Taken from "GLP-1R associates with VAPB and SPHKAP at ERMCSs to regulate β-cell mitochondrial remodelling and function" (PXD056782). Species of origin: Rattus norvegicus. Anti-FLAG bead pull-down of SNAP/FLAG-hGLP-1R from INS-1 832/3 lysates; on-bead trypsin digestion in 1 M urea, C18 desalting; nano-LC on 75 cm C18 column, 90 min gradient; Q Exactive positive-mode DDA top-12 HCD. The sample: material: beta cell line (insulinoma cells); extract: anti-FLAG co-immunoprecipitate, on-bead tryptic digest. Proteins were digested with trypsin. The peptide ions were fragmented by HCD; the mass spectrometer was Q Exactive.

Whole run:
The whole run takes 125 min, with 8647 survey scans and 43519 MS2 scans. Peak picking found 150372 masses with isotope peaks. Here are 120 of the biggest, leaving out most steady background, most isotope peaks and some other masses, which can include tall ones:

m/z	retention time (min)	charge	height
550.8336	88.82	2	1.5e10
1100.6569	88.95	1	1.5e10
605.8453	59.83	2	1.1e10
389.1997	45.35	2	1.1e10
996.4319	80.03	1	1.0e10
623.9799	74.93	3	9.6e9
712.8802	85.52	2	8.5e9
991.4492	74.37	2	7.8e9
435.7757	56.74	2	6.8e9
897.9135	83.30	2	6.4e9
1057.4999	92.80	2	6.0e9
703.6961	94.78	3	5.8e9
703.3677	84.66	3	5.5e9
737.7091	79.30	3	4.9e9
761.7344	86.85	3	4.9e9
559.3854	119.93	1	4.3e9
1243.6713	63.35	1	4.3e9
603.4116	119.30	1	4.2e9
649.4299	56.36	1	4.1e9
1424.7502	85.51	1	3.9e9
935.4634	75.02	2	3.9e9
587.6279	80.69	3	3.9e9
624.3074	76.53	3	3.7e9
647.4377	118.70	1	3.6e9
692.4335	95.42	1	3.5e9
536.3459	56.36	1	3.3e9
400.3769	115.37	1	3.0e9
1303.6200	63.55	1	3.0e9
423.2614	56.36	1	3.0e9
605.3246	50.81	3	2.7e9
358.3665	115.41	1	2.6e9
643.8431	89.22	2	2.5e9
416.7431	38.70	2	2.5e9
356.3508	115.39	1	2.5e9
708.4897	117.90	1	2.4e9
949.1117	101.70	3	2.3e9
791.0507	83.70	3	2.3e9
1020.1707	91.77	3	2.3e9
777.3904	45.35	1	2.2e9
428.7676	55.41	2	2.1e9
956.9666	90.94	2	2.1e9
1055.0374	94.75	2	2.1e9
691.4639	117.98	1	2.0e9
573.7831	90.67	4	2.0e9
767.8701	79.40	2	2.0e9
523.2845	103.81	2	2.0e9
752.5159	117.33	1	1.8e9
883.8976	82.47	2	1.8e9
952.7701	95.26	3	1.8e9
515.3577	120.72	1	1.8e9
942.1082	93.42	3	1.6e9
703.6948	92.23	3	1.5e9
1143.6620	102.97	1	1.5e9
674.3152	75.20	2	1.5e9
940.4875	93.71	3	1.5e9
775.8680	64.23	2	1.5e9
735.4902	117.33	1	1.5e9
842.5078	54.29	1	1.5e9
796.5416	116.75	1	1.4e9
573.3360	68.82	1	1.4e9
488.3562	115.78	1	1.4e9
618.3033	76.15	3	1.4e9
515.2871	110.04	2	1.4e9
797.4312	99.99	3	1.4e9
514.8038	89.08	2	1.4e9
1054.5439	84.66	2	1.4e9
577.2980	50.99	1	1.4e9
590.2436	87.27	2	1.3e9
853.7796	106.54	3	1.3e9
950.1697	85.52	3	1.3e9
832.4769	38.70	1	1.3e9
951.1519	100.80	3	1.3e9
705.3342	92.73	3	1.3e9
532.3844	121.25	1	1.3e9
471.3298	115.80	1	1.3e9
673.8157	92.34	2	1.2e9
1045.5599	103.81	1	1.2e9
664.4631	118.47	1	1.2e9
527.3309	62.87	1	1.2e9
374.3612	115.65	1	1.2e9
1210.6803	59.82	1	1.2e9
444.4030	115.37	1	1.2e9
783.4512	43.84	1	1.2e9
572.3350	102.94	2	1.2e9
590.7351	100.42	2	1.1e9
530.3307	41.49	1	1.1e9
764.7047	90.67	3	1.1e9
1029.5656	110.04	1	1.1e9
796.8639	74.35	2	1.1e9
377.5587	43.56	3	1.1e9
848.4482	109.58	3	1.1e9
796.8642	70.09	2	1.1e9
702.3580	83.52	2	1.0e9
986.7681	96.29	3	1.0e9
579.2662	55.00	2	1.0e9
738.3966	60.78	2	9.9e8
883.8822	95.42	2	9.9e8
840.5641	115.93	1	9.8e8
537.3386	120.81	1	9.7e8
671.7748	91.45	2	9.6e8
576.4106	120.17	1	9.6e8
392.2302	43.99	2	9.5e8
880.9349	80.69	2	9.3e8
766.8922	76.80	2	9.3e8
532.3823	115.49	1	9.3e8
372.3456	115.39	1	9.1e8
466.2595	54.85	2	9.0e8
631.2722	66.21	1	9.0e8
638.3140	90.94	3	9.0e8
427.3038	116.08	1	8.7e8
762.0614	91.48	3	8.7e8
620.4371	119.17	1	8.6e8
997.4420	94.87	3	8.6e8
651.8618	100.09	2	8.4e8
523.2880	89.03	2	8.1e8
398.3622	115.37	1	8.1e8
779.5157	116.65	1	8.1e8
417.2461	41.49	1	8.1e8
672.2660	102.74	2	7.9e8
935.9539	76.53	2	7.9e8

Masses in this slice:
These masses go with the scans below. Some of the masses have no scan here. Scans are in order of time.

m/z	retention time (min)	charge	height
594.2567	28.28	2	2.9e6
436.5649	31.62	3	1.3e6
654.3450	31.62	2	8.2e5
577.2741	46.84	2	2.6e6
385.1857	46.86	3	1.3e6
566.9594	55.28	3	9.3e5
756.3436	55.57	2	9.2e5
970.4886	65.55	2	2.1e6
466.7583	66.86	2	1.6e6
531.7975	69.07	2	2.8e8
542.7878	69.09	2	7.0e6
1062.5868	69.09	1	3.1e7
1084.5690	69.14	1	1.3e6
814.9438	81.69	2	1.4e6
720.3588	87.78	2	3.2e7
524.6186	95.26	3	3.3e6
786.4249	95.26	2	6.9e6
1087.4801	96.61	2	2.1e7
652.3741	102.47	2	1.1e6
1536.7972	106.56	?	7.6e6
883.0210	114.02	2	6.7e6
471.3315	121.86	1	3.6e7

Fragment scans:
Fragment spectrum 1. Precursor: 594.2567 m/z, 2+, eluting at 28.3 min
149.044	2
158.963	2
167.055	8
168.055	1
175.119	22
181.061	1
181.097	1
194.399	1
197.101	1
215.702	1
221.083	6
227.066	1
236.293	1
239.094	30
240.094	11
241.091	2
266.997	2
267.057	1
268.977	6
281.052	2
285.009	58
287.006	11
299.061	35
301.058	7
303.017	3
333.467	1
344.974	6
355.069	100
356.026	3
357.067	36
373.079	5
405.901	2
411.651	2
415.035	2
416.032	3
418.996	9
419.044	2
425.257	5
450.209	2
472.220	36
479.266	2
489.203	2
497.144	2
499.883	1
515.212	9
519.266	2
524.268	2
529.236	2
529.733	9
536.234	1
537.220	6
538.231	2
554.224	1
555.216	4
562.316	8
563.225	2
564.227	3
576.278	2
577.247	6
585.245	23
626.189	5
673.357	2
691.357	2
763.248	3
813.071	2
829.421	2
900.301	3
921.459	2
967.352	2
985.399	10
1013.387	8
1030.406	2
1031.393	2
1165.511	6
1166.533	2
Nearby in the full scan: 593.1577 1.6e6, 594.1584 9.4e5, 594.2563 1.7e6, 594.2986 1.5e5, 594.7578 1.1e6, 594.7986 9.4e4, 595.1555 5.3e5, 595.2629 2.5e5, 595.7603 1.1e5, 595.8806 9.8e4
Ion assignments: prec-H2O++ (585.245), y1 (175.119), b8 (1013.387), y4 (562.316), y3 (425.257), b5 (626.189), b7 (900.301), b6 (763.248), y7 (921.459), b4 (497.144), y5 (691.357), y5-H2O (673.357), b2 (267.057)
Possible peptides:
1) EDTEEHHLR plus a sodium ion in place of a proton (+21.982 Da), site not determined [0.40]

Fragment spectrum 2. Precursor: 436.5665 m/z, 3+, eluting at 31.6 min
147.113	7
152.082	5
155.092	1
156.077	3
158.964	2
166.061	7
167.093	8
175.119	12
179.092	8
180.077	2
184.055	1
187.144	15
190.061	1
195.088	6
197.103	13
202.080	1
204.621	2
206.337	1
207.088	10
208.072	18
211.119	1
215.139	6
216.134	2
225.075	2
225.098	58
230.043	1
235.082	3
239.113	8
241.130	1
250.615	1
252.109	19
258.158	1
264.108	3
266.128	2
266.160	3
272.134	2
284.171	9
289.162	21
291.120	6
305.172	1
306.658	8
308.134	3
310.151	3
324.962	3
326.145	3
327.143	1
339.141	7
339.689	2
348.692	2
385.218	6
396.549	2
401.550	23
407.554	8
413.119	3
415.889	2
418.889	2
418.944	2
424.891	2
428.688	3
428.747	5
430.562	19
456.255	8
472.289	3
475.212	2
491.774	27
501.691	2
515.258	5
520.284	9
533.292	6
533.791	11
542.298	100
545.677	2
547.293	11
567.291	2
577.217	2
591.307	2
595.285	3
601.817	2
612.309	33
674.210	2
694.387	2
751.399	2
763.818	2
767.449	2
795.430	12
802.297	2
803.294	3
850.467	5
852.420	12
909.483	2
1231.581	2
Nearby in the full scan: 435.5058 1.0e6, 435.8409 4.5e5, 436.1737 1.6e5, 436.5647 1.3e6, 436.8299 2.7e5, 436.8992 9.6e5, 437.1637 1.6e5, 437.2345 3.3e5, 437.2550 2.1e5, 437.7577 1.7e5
Ion assignments: y9++ (542.298), b2 (225.098), y5 (612.309), y8++ (491.774), y2 (289.162), prec-H2O+++ (430.562), int(TI-CO) (187.144), a2 (197.103), y1 (175.119), y9-NH3++ (533.791), b2-H2O (207.088), int(HT) (239.113), y5++ (306.658), y10+++ (407.554), int(TI) (215.139), y9-H2O++ (533.292), y4 (515.258), b3 (326.145), y5-NH3 (595.285), int(TITR) (472.289), b3-H2O (308.134), y10-H2O++ (601.817), b10++ (567.291), y2-NH3 (272.134), b6-H2O++ (339.689), b6++ (348.692), int(TR) (258.158), int(HT-CO) (211.119)
Possible peptides:
1) SHTITRPPENR [0.99]

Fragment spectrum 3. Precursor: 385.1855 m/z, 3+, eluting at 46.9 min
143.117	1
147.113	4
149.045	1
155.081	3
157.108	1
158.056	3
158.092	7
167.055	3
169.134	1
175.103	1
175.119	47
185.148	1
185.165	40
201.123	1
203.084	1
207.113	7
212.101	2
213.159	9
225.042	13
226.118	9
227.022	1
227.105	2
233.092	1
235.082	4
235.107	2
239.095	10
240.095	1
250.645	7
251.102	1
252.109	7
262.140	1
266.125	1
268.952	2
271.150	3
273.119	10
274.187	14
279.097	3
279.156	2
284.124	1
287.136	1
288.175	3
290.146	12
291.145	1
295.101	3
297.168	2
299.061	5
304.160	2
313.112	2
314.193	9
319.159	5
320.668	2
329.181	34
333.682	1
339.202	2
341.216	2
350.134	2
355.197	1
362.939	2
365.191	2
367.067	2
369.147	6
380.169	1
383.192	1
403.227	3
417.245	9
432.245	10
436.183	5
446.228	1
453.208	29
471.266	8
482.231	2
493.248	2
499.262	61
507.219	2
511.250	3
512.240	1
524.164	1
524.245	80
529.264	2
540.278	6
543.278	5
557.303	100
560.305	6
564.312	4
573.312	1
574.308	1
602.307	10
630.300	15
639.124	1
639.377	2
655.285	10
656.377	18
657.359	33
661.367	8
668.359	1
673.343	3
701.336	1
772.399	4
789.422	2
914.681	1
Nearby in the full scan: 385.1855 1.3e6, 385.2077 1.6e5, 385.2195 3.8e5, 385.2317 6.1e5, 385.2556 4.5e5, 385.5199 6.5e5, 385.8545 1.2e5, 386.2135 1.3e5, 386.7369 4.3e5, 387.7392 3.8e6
Ion assignments: y4 (524.245), b5 (499.262), y1 (175.119), y3 (453.208), b6 (630.300), y2 (290.146), a6 (602.307), y5 (655.285), y2-NH3 (273.119), a5 (471.266), y1-NH3 (158.092), b4-NH3 (369.147), y3-NH3 (436.183), a7 (673.343), b3 (271.150), y4-NH3 (507.219), b5-NH3 (482.231), int(AYD) (350.134), y3++ (227.105), b7 (701.336), y1-H2O (157.108)
Possible peptides:
1) RGGDLMAYDR [0.99]

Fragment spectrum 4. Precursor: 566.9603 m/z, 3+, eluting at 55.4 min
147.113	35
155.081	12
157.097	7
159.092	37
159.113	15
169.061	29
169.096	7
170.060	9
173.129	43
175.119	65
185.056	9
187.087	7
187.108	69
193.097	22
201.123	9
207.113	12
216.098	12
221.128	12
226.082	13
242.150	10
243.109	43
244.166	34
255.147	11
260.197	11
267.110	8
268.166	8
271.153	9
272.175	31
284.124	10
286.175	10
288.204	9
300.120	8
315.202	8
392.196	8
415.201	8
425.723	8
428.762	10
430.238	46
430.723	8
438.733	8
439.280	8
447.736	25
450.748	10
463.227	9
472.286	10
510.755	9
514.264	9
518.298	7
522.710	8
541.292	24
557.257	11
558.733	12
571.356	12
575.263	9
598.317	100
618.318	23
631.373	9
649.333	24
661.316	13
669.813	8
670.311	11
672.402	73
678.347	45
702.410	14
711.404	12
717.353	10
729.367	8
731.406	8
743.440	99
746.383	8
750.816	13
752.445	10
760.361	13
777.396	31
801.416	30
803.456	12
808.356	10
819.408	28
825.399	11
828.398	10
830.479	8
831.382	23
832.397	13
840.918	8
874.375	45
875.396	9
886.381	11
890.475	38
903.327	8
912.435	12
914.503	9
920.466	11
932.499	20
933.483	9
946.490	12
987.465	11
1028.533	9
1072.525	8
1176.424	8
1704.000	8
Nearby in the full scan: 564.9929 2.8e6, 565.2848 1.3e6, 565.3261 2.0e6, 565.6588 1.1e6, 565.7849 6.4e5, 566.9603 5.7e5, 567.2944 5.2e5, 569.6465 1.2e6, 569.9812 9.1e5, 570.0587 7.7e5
Ion assignments: y6 (598.317), b8 (874.375), b3++ (159.092), y1 (147.113), y2 (244.166), y5 (541.292), y12-NH3++ (618.318), y7 (711.404), b5-H2O (557.257), b9 (987.465), y5++ (271.153), b5 (575.263), y3 (315.202)
Possible peptides:
1) SKTEEPSDLIGPEAPK via the M+1 peak [0.99]

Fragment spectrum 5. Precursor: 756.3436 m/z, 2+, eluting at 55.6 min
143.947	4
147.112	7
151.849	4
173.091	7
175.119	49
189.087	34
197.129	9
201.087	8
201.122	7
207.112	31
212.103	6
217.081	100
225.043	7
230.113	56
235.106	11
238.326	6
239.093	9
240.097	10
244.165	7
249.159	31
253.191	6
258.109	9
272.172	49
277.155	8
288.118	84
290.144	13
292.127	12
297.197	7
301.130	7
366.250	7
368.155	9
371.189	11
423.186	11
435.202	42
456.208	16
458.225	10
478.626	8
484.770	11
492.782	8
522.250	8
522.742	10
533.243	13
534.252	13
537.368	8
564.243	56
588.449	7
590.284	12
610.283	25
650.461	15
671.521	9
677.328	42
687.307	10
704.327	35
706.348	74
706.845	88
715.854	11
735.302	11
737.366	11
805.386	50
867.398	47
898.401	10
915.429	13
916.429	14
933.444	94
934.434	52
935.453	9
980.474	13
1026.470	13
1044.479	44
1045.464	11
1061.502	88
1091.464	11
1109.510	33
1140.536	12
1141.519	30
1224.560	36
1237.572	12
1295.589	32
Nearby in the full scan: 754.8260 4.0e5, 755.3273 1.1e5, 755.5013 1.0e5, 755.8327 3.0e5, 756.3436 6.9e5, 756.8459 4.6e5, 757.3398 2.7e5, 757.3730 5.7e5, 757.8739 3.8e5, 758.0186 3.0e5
Ion assignments: b2 (217.081), y7 (933.444), y8 (1061.502), b3 (288.118), y4 (564.243), y6 (805.386), y1 (175.119), y8-NH3 (1044.479), y5 (677.328), y3 (435.202), y9 (1224.560), a2 (189.087), int(AY-CO) (207.112), y7-H2O iso1 (916.429), y7-H2O (915.429), int(YQ) (292.127), int(QIE) (371.189), int(AY) (235.106), y7-H2O++ (458.225), y8-NH3++ (522.742), y8-H2O++ (522.250), int(EA) (201.087), int(EA-CO) (173.091)
Possible peptides:
1) SEAYQQQIEMER [0.99]

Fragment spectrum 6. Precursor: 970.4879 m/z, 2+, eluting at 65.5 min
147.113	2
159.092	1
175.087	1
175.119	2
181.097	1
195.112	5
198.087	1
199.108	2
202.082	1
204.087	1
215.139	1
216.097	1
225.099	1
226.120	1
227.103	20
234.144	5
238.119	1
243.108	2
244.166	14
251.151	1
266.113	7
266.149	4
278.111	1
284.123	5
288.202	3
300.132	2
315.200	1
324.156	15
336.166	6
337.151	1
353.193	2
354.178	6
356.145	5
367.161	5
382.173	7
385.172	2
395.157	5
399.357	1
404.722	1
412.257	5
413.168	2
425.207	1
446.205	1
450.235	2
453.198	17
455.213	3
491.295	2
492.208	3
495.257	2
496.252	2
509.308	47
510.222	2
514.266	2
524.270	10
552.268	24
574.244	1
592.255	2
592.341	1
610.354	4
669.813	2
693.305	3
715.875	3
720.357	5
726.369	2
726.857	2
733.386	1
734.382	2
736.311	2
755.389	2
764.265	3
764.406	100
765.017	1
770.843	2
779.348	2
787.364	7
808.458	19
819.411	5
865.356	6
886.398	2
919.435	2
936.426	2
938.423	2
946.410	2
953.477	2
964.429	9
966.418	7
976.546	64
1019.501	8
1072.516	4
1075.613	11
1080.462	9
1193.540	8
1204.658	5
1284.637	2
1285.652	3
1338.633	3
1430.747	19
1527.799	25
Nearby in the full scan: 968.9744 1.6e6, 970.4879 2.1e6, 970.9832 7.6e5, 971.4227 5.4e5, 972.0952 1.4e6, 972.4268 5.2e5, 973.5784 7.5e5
Ion assignments: y15++ (764.406), y10 (976.546), y5 (509.308), y15 (1527.799), int(PPEEV) (552.268), int(PE) (227.103), y8 (808.458), y14 (1430.747), int(EPPE) (453.198), int(PEP) (324.156), y2 (244.166), y11 (1075.613), b9 (964.429), b3-H2O (266.113), b8 (865.356), y12 (1204.658), b4-H2O (395.157), y4 (412.257), int(PEE) (356.145), b3 (284.123), int(PP) (195.112), int(PAP) (266.149), y6 (610.354), int(PEEV) (455.213), b5-H2O (492.208), y14++ (715.875), a4 (385.172), b5 (510.222), int(PT) (199.108), a9 (936.426), b9-H2O (946.410), y1 (147.113), b4 (413.168), y15-H2O++ (755.389), b7 (736.311), y6-H2O (592.341), y3 (315.200), int(PT-H2O) (181.097)
Possible peptides:
1) EGPEPPEEVPAPTTPPAPK [0.99]

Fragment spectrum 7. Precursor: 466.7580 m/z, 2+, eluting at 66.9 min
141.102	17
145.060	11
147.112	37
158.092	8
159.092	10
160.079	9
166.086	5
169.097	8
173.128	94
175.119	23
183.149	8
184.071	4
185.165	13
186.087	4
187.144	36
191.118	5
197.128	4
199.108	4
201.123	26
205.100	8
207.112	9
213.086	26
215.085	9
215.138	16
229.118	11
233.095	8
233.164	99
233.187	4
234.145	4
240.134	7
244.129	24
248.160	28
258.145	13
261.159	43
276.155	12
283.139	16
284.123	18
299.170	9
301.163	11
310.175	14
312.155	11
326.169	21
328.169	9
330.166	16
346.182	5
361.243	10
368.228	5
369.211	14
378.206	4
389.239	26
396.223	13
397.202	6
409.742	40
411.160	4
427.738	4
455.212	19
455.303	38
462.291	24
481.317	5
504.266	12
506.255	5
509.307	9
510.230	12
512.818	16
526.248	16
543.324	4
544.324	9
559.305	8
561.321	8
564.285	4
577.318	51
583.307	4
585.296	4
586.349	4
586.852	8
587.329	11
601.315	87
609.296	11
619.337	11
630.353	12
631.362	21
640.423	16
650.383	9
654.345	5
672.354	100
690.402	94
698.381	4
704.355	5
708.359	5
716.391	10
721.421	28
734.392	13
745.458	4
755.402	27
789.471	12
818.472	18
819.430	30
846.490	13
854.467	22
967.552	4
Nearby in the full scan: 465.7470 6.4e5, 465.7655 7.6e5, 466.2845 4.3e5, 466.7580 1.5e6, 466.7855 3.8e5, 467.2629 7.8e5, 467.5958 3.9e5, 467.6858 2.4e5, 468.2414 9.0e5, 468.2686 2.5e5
Ion assignments: y6 (672.354), a2 (233.164), y5 (601.315), b2 (261.159), y1 (147.112), y7 (819.430), y3 (389.239), int(PDL) (326.169), int(PDLE) (455.212), int(APD) (284.123), y2-H2O (258.145), y2 (276.155), y4 (504.266), y5++ (301.163), y6-NH3++ (328.169), y6-H2O (654.345), y5-H2O (583.307)
Possible peptides:
1) LFAPDLEK [0.99]

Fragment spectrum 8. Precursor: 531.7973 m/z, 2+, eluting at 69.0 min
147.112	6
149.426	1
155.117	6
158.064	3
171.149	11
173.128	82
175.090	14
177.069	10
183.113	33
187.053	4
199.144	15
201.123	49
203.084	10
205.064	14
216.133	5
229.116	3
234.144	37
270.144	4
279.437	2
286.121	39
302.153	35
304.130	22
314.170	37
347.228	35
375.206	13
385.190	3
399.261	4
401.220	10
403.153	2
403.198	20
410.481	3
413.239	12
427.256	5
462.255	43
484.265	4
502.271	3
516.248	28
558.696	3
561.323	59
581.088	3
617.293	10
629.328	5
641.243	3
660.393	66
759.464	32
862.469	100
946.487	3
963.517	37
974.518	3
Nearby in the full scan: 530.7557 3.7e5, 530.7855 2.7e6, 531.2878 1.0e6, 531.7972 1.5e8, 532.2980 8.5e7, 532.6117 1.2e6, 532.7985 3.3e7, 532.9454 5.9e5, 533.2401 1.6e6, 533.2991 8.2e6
Ion assignments: y8 (862.469), a2 (173.128), y6 (660.393), y5 (561.323), b2 (201.123), y4 (462.255), b3-H2O (286.121), y9 (963.517), int(VVD) (314.170), y2 (234.144), y3 (347.228), int(CVV) (302.153), b2-H2O (183.113), y7 (759.464), b3 (304.130), b4 (403.198), int(VV) (199.144), int(CV-CO) (175.090), int(TC) (205.064), a4 (375.206), int(VVVD) (413.239), int(VV-CO) (171.149), int(TC-CO) (177.069), int(CV) (203.084), int(CVVV) (401.220), y1 (147.112), int(VVDI) (427.256), y2-H2O (216.133), int(TC-H2O) (187.053), b5 (502.271), y9-NH3 (946.487), b4-H2O (385.190), int(DI) (229.116)
Possible peptides:
1) VTCVVVDISK [0.99]

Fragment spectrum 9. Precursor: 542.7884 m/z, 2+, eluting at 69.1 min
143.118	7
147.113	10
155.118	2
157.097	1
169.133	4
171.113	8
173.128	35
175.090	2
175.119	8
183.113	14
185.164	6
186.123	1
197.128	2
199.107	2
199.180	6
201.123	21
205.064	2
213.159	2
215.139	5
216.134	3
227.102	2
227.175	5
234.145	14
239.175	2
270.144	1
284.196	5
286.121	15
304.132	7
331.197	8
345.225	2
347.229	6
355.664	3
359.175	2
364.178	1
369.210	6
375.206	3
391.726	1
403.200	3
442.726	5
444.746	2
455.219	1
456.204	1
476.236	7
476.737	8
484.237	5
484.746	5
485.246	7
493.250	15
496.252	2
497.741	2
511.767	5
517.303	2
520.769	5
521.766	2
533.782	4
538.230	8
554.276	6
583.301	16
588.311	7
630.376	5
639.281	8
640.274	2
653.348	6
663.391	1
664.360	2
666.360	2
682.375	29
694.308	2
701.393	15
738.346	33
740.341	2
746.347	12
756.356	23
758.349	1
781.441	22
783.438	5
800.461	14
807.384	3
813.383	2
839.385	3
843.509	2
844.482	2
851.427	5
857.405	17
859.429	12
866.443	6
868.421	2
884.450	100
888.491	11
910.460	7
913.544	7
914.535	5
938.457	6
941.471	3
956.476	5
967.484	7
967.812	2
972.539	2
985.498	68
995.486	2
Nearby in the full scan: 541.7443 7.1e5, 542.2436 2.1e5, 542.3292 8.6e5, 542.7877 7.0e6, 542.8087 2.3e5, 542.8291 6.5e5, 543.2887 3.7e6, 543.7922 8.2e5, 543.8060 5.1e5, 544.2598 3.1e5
Against scan 8, this peptide measures about 21.98 Da heavier. Shared peaks include scan 8's b2, b3, b4, y1, y2 and y3. Shifted by that mass: that scan's y4 to 484.237, y5 to 583.301, y6 to 682.375, y7 to 781.441, y8 to 884.450.
Ion assignments: y8 (884.450), y9 (985.498), a2 (173.128), b7 (738.346), y6 (682.375), y7 (781.441), b2 (201.123), y5 (583.301), y9++ (493.250), b3-H2O (286.121), b2-H2O (183.113), y2 (234.145), y1 (147.113), y9-H2O (967.484), a9 (910.460), b3 (304.132), y8-H2O (866.443), b9 (938.457), y3 (347.229), y4 (484.237), y8++ (442.726), b8 (851.427), prec-H2O++ (533.782), b4 (403.200), y2-H2O (216.134), a4 (375.206), y6-H2O (664.360), int(TC) (205.064)
Possible peptides:
1) VTCVVVDISK and a sodium ion in place of a proton (+21.982 Da), position not fixed by the fragments [0.90]

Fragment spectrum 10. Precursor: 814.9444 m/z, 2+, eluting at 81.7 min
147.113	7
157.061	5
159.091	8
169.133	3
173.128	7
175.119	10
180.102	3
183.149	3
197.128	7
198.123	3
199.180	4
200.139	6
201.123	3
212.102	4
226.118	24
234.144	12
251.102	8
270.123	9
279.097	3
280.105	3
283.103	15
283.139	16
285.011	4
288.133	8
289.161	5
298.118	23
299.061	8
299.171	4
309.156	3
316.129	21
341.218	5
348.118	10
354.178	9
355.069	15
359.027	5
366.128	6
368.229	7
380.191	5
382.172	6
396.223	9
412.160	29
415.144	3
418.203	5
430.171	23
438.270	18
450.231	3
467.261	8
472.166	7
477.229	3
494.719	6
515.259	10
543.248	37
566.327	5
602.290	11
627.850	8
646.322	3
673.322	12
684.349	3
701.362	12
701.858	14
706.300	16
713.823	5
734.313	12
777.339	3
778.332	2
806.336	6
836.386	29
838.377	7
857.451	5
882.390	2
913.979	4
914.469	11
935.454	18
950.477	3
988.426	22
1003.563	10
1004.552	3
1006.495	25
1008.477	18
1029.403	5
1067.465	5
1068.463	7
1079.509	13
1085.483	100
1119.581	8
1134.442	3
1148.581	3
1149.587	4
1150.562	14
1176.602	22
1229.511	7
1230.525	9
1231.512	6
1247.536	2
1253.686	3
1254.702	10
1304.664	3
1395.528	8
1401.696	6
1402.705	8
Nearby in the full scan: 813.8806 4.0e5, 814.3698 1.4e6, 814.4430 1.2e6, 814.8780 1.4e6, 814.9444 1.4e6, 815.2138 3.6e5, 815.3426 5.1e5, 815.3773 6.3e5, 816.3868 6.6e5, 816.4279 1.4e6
Ion assignments: y7 (836.386), y9 (1006.495), y11 (1176.602), y8 (935.454), y13++ iso1 (701.858), y6 (673.322), y13++ (701.362), y5 (602.290), y1 (175.119), y4 (515.259), y13 iso1 (1402.705), y10 (1119.581), y13 (1401.696), y2 (289.161), y3 (418.203), a2 (199.180), y12 (1304.664)
Possible peptides:
1) LLPQGLAVYASPENR via the M+1 peak [0.99]

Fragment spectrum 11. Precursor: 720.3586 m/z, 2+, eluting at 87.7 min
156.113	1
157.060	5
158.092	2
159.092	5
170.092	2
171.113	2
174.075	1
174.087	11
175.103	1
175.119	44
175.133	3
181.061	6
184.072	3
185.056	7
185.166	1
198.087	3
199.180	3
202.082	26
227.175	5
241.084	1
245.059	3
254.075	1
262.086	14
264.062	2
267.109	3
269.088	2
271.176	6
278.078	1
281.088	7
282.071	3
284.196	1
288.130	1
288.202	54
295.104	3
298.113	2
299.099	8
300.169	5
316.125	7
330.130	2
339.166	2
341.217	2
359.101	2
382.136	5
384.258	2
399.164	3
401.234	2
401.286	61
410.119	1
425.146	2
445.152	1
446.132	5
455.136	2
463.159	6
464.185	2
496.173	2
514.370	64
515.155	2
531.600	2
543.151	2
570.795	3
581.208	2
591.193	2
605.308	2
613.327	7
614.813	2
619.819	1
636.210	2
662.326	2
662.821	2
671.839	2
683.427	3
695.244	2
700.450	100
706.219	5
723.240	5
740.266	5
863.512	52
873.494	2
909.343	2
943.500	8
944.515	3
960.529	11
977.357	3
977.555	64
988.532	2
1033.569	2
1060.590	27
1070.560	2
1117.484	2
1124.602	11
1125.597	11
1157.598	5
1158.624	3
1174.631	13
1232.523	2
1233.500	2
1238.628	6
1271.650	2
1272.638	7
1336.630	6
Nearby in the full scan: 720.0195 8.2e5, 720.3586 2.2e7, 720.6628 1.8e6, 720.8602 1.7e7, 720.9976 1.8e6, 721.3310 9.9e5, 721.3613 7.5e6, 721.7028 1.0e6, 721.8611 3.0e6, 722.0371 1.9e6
Ion assignments: y5 (700.450), y7 (977.555), y4 (514.370), y3 (401.286), y2 (288.202), y6 (863.512), y1 (175.119), y8-CH4SO (1060.590), b2 (202.082), int(NM[+15.9949]) (262.086), y9-CH4SO (1174.631), a2 (174.087), y7-NH3 (960.529), b3-NH3 (299.099), b2-NH3 (185.056), b3 (316.125), y2-NH3 (271.176), b4 (463.159), y9 (1238.628), imm(W) (159.092), b6 (740.266), b4-NH3 (446.132), int(LI) (227.175), int(WL) (300.169), b6-NH3 (723.240), b2-H2O (184.072), int(LI-CO) (199.180), y5-NH3 (683.427), b4-CH4SO (399.164), b3-H2O (298.113), y3-NH3 (384.258), int(M[+15.9949]NY) (425.146), y1-NH3 (158.092), y9++ (619.819), b4-H2O (445.152), a3 (288.130)
Possible peptides:
1) NSNM[+15.9949]NYWLIIR [0.99]

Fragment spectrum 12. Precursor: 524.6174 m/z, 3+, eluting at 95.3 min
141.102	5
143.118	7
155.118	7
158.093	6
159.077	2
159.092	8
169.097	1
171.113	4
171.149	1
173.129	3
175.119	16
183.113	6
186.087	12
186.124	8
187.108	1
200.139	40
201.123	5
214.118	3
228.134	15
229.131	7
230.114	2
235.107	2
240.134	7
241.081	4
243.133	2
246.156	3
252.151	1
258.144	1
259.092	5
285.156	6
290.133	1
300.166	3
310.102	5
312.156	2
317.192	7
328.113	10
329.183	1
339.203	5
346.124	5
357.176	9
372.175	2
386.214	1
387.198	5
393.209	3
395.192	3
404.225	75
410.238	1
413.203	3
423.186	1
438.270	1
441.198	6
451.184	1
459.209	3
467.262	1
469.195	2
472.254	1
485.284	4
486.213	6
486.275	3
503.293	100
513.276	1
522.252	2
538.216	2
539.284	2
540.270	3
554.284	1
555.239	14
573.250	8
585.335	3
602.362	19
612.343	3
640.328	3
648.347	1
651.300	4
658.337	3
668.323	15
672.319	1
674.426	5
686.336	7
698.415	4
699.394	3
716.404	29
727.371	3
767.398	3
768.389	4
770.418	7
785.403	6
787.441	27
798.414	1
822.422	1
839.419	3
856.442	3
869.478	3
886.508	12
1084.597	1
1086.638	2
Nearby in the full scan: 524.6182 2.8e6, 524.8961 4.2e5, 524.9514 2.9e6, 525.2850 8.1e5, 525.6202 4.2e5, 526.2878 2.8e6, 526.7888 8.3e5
Ion assignments: y5 (503.293), y4 (404.225), a2 (200.139), y7 (716.404), y8 (787.441), y6 (602.362), y1 (175.119), b2 (228.134), b6-H2O (668.323), b5-H2O (555.239), y9 (886.508), int(AN) (186.087), int(EES-H2O) (328.113), b3 (357.176), b5 (573.250), int(NV-CO) (186.124), y3 (317.192), y2-NH3 (229.131), int(VSA-H2O) (240.134), b6 (686.336), int(VA-CO) (143.118), y8-NH3 (770.418), b7 (785.403), int(SI-H2O) (183.113), y1-NH3 (158.093), int(VAN) (285.156), y4-NH3 (387.198), int(EES) (346.124), int(EE) (259.092), int(SI) (201.123), y5-H2O (485.284), int(EE-H2O) (241.081), int(VA) (171.113), int(NV) (214.118), b8 (856.442), int(SI-CO) (173.129), y6-NH3 (585.335), y3-NH3 (300.166), b7-H2O (767.398), y2 (246.156), y9-NH3 (869.478), b8-NH3 (839.419), a6 (658.337), int(IEES) (459.209), b4-NH3 (469.195), int(SAA) (230.114), int(IEE) (372.175), int(IE) (243.133), int(SA) (159.077), int(VS-H2O) (169.097), a3 (329.183), int(VS) (187.108), y5++ (252.151), y4-H2O (386.214), int(VSA) (258.144)
Possible peptides:
1) NIEESIVANVVSAAR [0.99]

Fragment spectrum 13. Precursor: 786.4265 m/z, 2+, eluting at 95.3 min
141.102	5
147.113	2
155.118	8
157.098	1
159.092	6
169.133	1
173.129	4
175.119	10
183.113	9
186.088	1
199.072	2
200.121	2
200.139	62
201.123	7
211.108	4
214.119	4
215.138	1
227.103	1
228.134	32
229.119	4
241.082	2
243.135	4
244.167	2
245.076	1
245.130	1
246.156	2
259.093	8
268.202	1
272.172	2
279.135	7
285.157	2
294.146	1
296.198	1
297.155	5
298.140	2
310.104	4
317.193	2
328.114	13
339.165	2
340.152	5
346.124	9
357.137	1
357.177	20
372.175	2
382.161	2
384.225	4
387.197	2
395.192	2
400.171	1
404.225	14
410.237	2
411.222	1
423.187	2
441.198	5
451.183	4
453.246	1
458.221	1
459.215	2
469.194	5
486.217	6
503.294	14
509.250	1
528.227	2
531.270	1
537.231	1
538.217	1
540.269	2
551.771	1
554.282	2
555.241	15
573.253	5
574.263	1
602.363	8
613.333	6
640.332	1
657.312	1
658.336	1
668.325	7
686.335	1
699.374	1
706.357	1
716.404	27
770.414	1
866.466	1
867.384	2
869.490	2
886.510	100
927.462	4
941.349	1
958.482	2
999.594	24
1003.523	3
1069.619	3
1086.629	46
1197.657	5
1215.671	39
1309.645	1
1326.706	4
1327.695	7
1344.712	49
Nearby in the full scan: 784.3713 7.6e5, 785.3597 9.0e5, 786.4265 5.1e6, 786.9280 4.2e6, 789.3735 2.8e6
The same neutral mass as scan 12, in a different charge state and at about the same time. Shared peaks include scan 12's y1, y2, y3, y4, y5, y6, y7 and y9.
Ion assignments: y9 (886.510), a2 (200.139), y13 (1344.712), y11 (1086.629), y12 (1215.671), b2 (228.134), y7 (716.404), y10 (999.594), b3 (357.177), b5-H2O (555.241), y5 (503.294), y4 (404.225), int(EES-H2O) (328.114), y1 (175.119), int(SI-H2O) (183.113), int(EES) (346.124), int(EE) (259.093), y6 (602.363), y13-NH3 (1327.695), int(SI) (201.123), b6-H2O (668.325), b4 (486.217), b5 (573.253), b4-NH3 (469.194), b3-NH3 (340.152), y12-H2O (1197.657), b2-NH3 (211.108), int(IE) (243.135), int(VANV) (384.225), int(NV) (214.119), int(SI-CO) (173.129), int(EE-H2O) (241.082), y2 (246.156), y9-NH3 (869.490), y3 (317.193), y4-NH3 (387.197), int(VAN) (285.157), int(IEE) (372.175), b3-H2O (339.165), a4 (458.221), y8-NH3 (770.414), int(IE-CO) (215.138), y7-NH3 (699.374), b6 (686.335), int(AN) (186.088)
Possible peptides:
1) NIEESIVANVVSAAR [0.99]

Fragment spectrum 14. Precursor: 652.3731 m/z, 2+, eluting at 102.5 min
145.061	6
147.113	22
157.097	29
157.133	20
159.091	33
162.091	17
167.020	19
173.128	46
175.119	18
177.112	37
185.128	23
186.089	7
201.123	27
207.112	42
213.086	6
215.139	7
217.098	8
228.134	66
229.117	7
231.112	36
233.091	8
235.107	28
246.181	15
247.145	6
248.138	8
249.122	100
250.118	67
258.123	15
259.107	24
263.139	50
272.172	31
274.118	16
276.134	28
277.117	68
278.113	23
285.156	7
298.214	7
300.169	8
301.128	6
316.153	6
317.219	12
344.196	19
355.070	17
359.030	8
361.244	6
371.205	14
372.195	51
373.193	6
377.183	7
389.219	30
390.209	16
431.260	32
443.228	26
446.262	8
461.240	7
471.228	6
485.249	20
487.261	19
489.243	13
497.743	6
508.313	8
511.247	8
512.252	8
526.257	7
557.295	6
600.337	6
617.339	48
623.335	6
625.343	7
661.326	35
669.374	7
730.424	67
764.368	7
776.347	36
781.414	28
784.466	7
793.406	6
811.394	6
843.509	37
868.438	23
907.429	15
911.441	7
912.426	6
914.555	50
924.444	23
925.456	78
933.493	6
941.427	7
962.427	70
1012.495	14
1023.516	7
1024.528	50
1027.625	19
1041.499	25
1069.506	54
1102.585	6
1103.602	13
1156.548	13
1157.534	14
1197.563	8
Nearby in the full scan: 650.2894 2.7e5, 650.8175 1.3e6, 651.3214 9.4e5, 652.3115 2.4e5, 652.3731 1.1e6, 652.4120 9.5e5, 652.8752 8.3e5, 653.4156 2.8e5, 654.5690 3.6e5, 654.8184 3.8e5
Ion assignments: a2 (249.122), b2 (277.117), y6 (730.424), b3-H2O (372.195), y8 (914.555), y5 (617.339), y7 (843.509), imm(W) (159.091), y4 (431.260), b4-H2O (443.228), b2-H2O (259.107), y1 (147.113), int(LWNA) (485.249), y9 (1027.625), y2 (246.181), y3 (317.219), int(IAI) (298.214), int(NAV) (285.156), b4 (461.240)
Possible peptides:
1) EFIAILWNAVK [0.99]

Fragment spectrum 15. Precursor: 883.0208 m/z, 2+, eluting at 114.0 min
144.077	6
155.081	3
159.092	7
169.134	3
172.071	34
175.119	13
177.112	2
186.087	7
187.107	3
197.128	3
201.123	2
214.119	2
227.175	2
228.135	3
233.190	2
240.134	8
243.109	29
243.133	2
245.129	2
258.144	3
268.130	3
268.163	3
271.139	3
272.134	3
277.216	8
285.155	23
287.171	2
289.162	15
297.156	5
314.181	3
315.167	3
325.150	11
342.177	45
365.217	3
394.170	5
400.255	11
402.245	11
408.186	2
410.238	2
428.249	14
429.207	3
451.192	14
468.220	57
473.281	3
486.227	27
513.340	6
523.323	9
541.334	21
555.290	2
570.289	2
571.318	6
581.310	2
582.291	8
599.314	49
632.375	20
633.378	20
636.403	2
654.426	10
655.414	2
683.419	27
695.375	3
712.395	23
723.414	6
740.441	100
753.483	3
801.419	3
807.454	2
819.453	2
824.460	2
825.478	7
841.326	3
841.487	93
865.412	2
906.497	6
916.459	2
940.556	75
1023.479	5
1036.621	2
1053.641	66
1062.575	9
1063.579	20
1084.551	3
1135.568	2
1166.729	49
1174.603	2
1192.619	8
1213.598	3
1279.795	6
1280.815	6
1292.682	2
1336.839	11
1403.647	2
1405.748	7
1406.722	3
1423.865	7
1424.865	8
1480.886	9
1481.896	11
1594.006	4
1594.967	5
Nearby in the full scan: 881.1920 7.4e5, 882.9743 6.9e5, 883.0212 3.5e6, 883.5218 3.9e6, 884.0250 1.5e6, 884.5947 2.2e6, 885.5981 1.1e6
Ion assignments: y7 (740.441), y8 (841.487), y9 (940.556), y10 (1053.641), b5-H2O (468.220), b6 (599.314), y11 (1166.729), b3 (342.177), b1 (172.071), b5 (486.227), y6 (683.419), b7 (712.395), b2 (285.155), y2 (289.162), y1 (175.119), y13 (1336.839), y3 (402.245), y15 iso1 (1481.896), b3-NH3 (325.150), y15 (1480.886), b6-NH3 (582.291), y14 iso1 (1424.865), int(LGS-H2O) (240.134), y14 (1423.865), b8 (825.478), a1 (144.077), y7-NH3 (723.414), a6 (571.318), int(GPL) (268.163), b2-NH3 (268.130), b4 (429.207), int(LGSG) (315.167), y2-NH3 (272.134), b7-NH3 (695.375), a3 (314.181), int(LGS) (258.144), int(LN) (228.135), int(GP) (155.081), y4 (473.281), y8-NH3 (824.460), int(LL) (227.175), y10-NH3 (1036.621), int(VT) (201.123)
Possible peptides:
1) [+43.0058]-QLGSGLLLVTGPLALNR [0.90]

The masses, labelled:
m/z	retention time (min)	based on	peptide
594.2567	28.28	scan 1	EDTEEHHLR, carrying a sodium ion in place of a proton (+21.982 Da) at an undetermined site (only a guess)
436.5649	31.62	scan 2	SHTITRPPENR
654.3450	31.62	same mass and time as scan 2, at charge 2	SHTITRPPENR
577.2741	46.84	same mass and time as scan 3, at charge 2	RGGDLMAYDR
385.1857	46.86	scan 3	RGGDLMAYDR
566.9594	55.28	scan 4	SKTEEPSDLIGPEAPK via the M+1 peak
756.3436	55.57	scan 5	SEAYQQQIEMER
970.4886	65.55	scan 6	EGPEPPEEVPAPTTPPAPK
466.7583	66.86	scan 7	LFAPDLEK
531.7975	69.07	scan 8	VTCVVVDISK
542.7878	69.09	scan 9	VTCVVVDISK and a sodium ion in place of a proton (+21.982 Da), position not fixed by the fragments
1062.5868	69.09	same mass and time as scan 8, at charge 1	VTCVVVDISK
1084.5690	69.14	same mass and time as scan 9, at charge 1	VTCVVVDISK with a sodium ion in place of a proton (+21.982 Da) (unlocalised)
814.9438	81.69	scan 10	LLPQGLAVYASPENR via the M+1 peak
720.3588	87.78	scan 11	NSNM[+15.9949]NYWLIIR
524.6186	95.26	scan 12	NIEESIVANVVSAAR
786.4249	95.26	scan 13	NIEESIVANVVSAAR
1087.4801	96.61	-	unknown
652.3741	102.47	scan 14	EFIAILWNAVK
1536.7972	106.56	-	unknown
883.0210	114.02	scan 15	[+43.0058]-QLGSGLLLVTGPLALNR
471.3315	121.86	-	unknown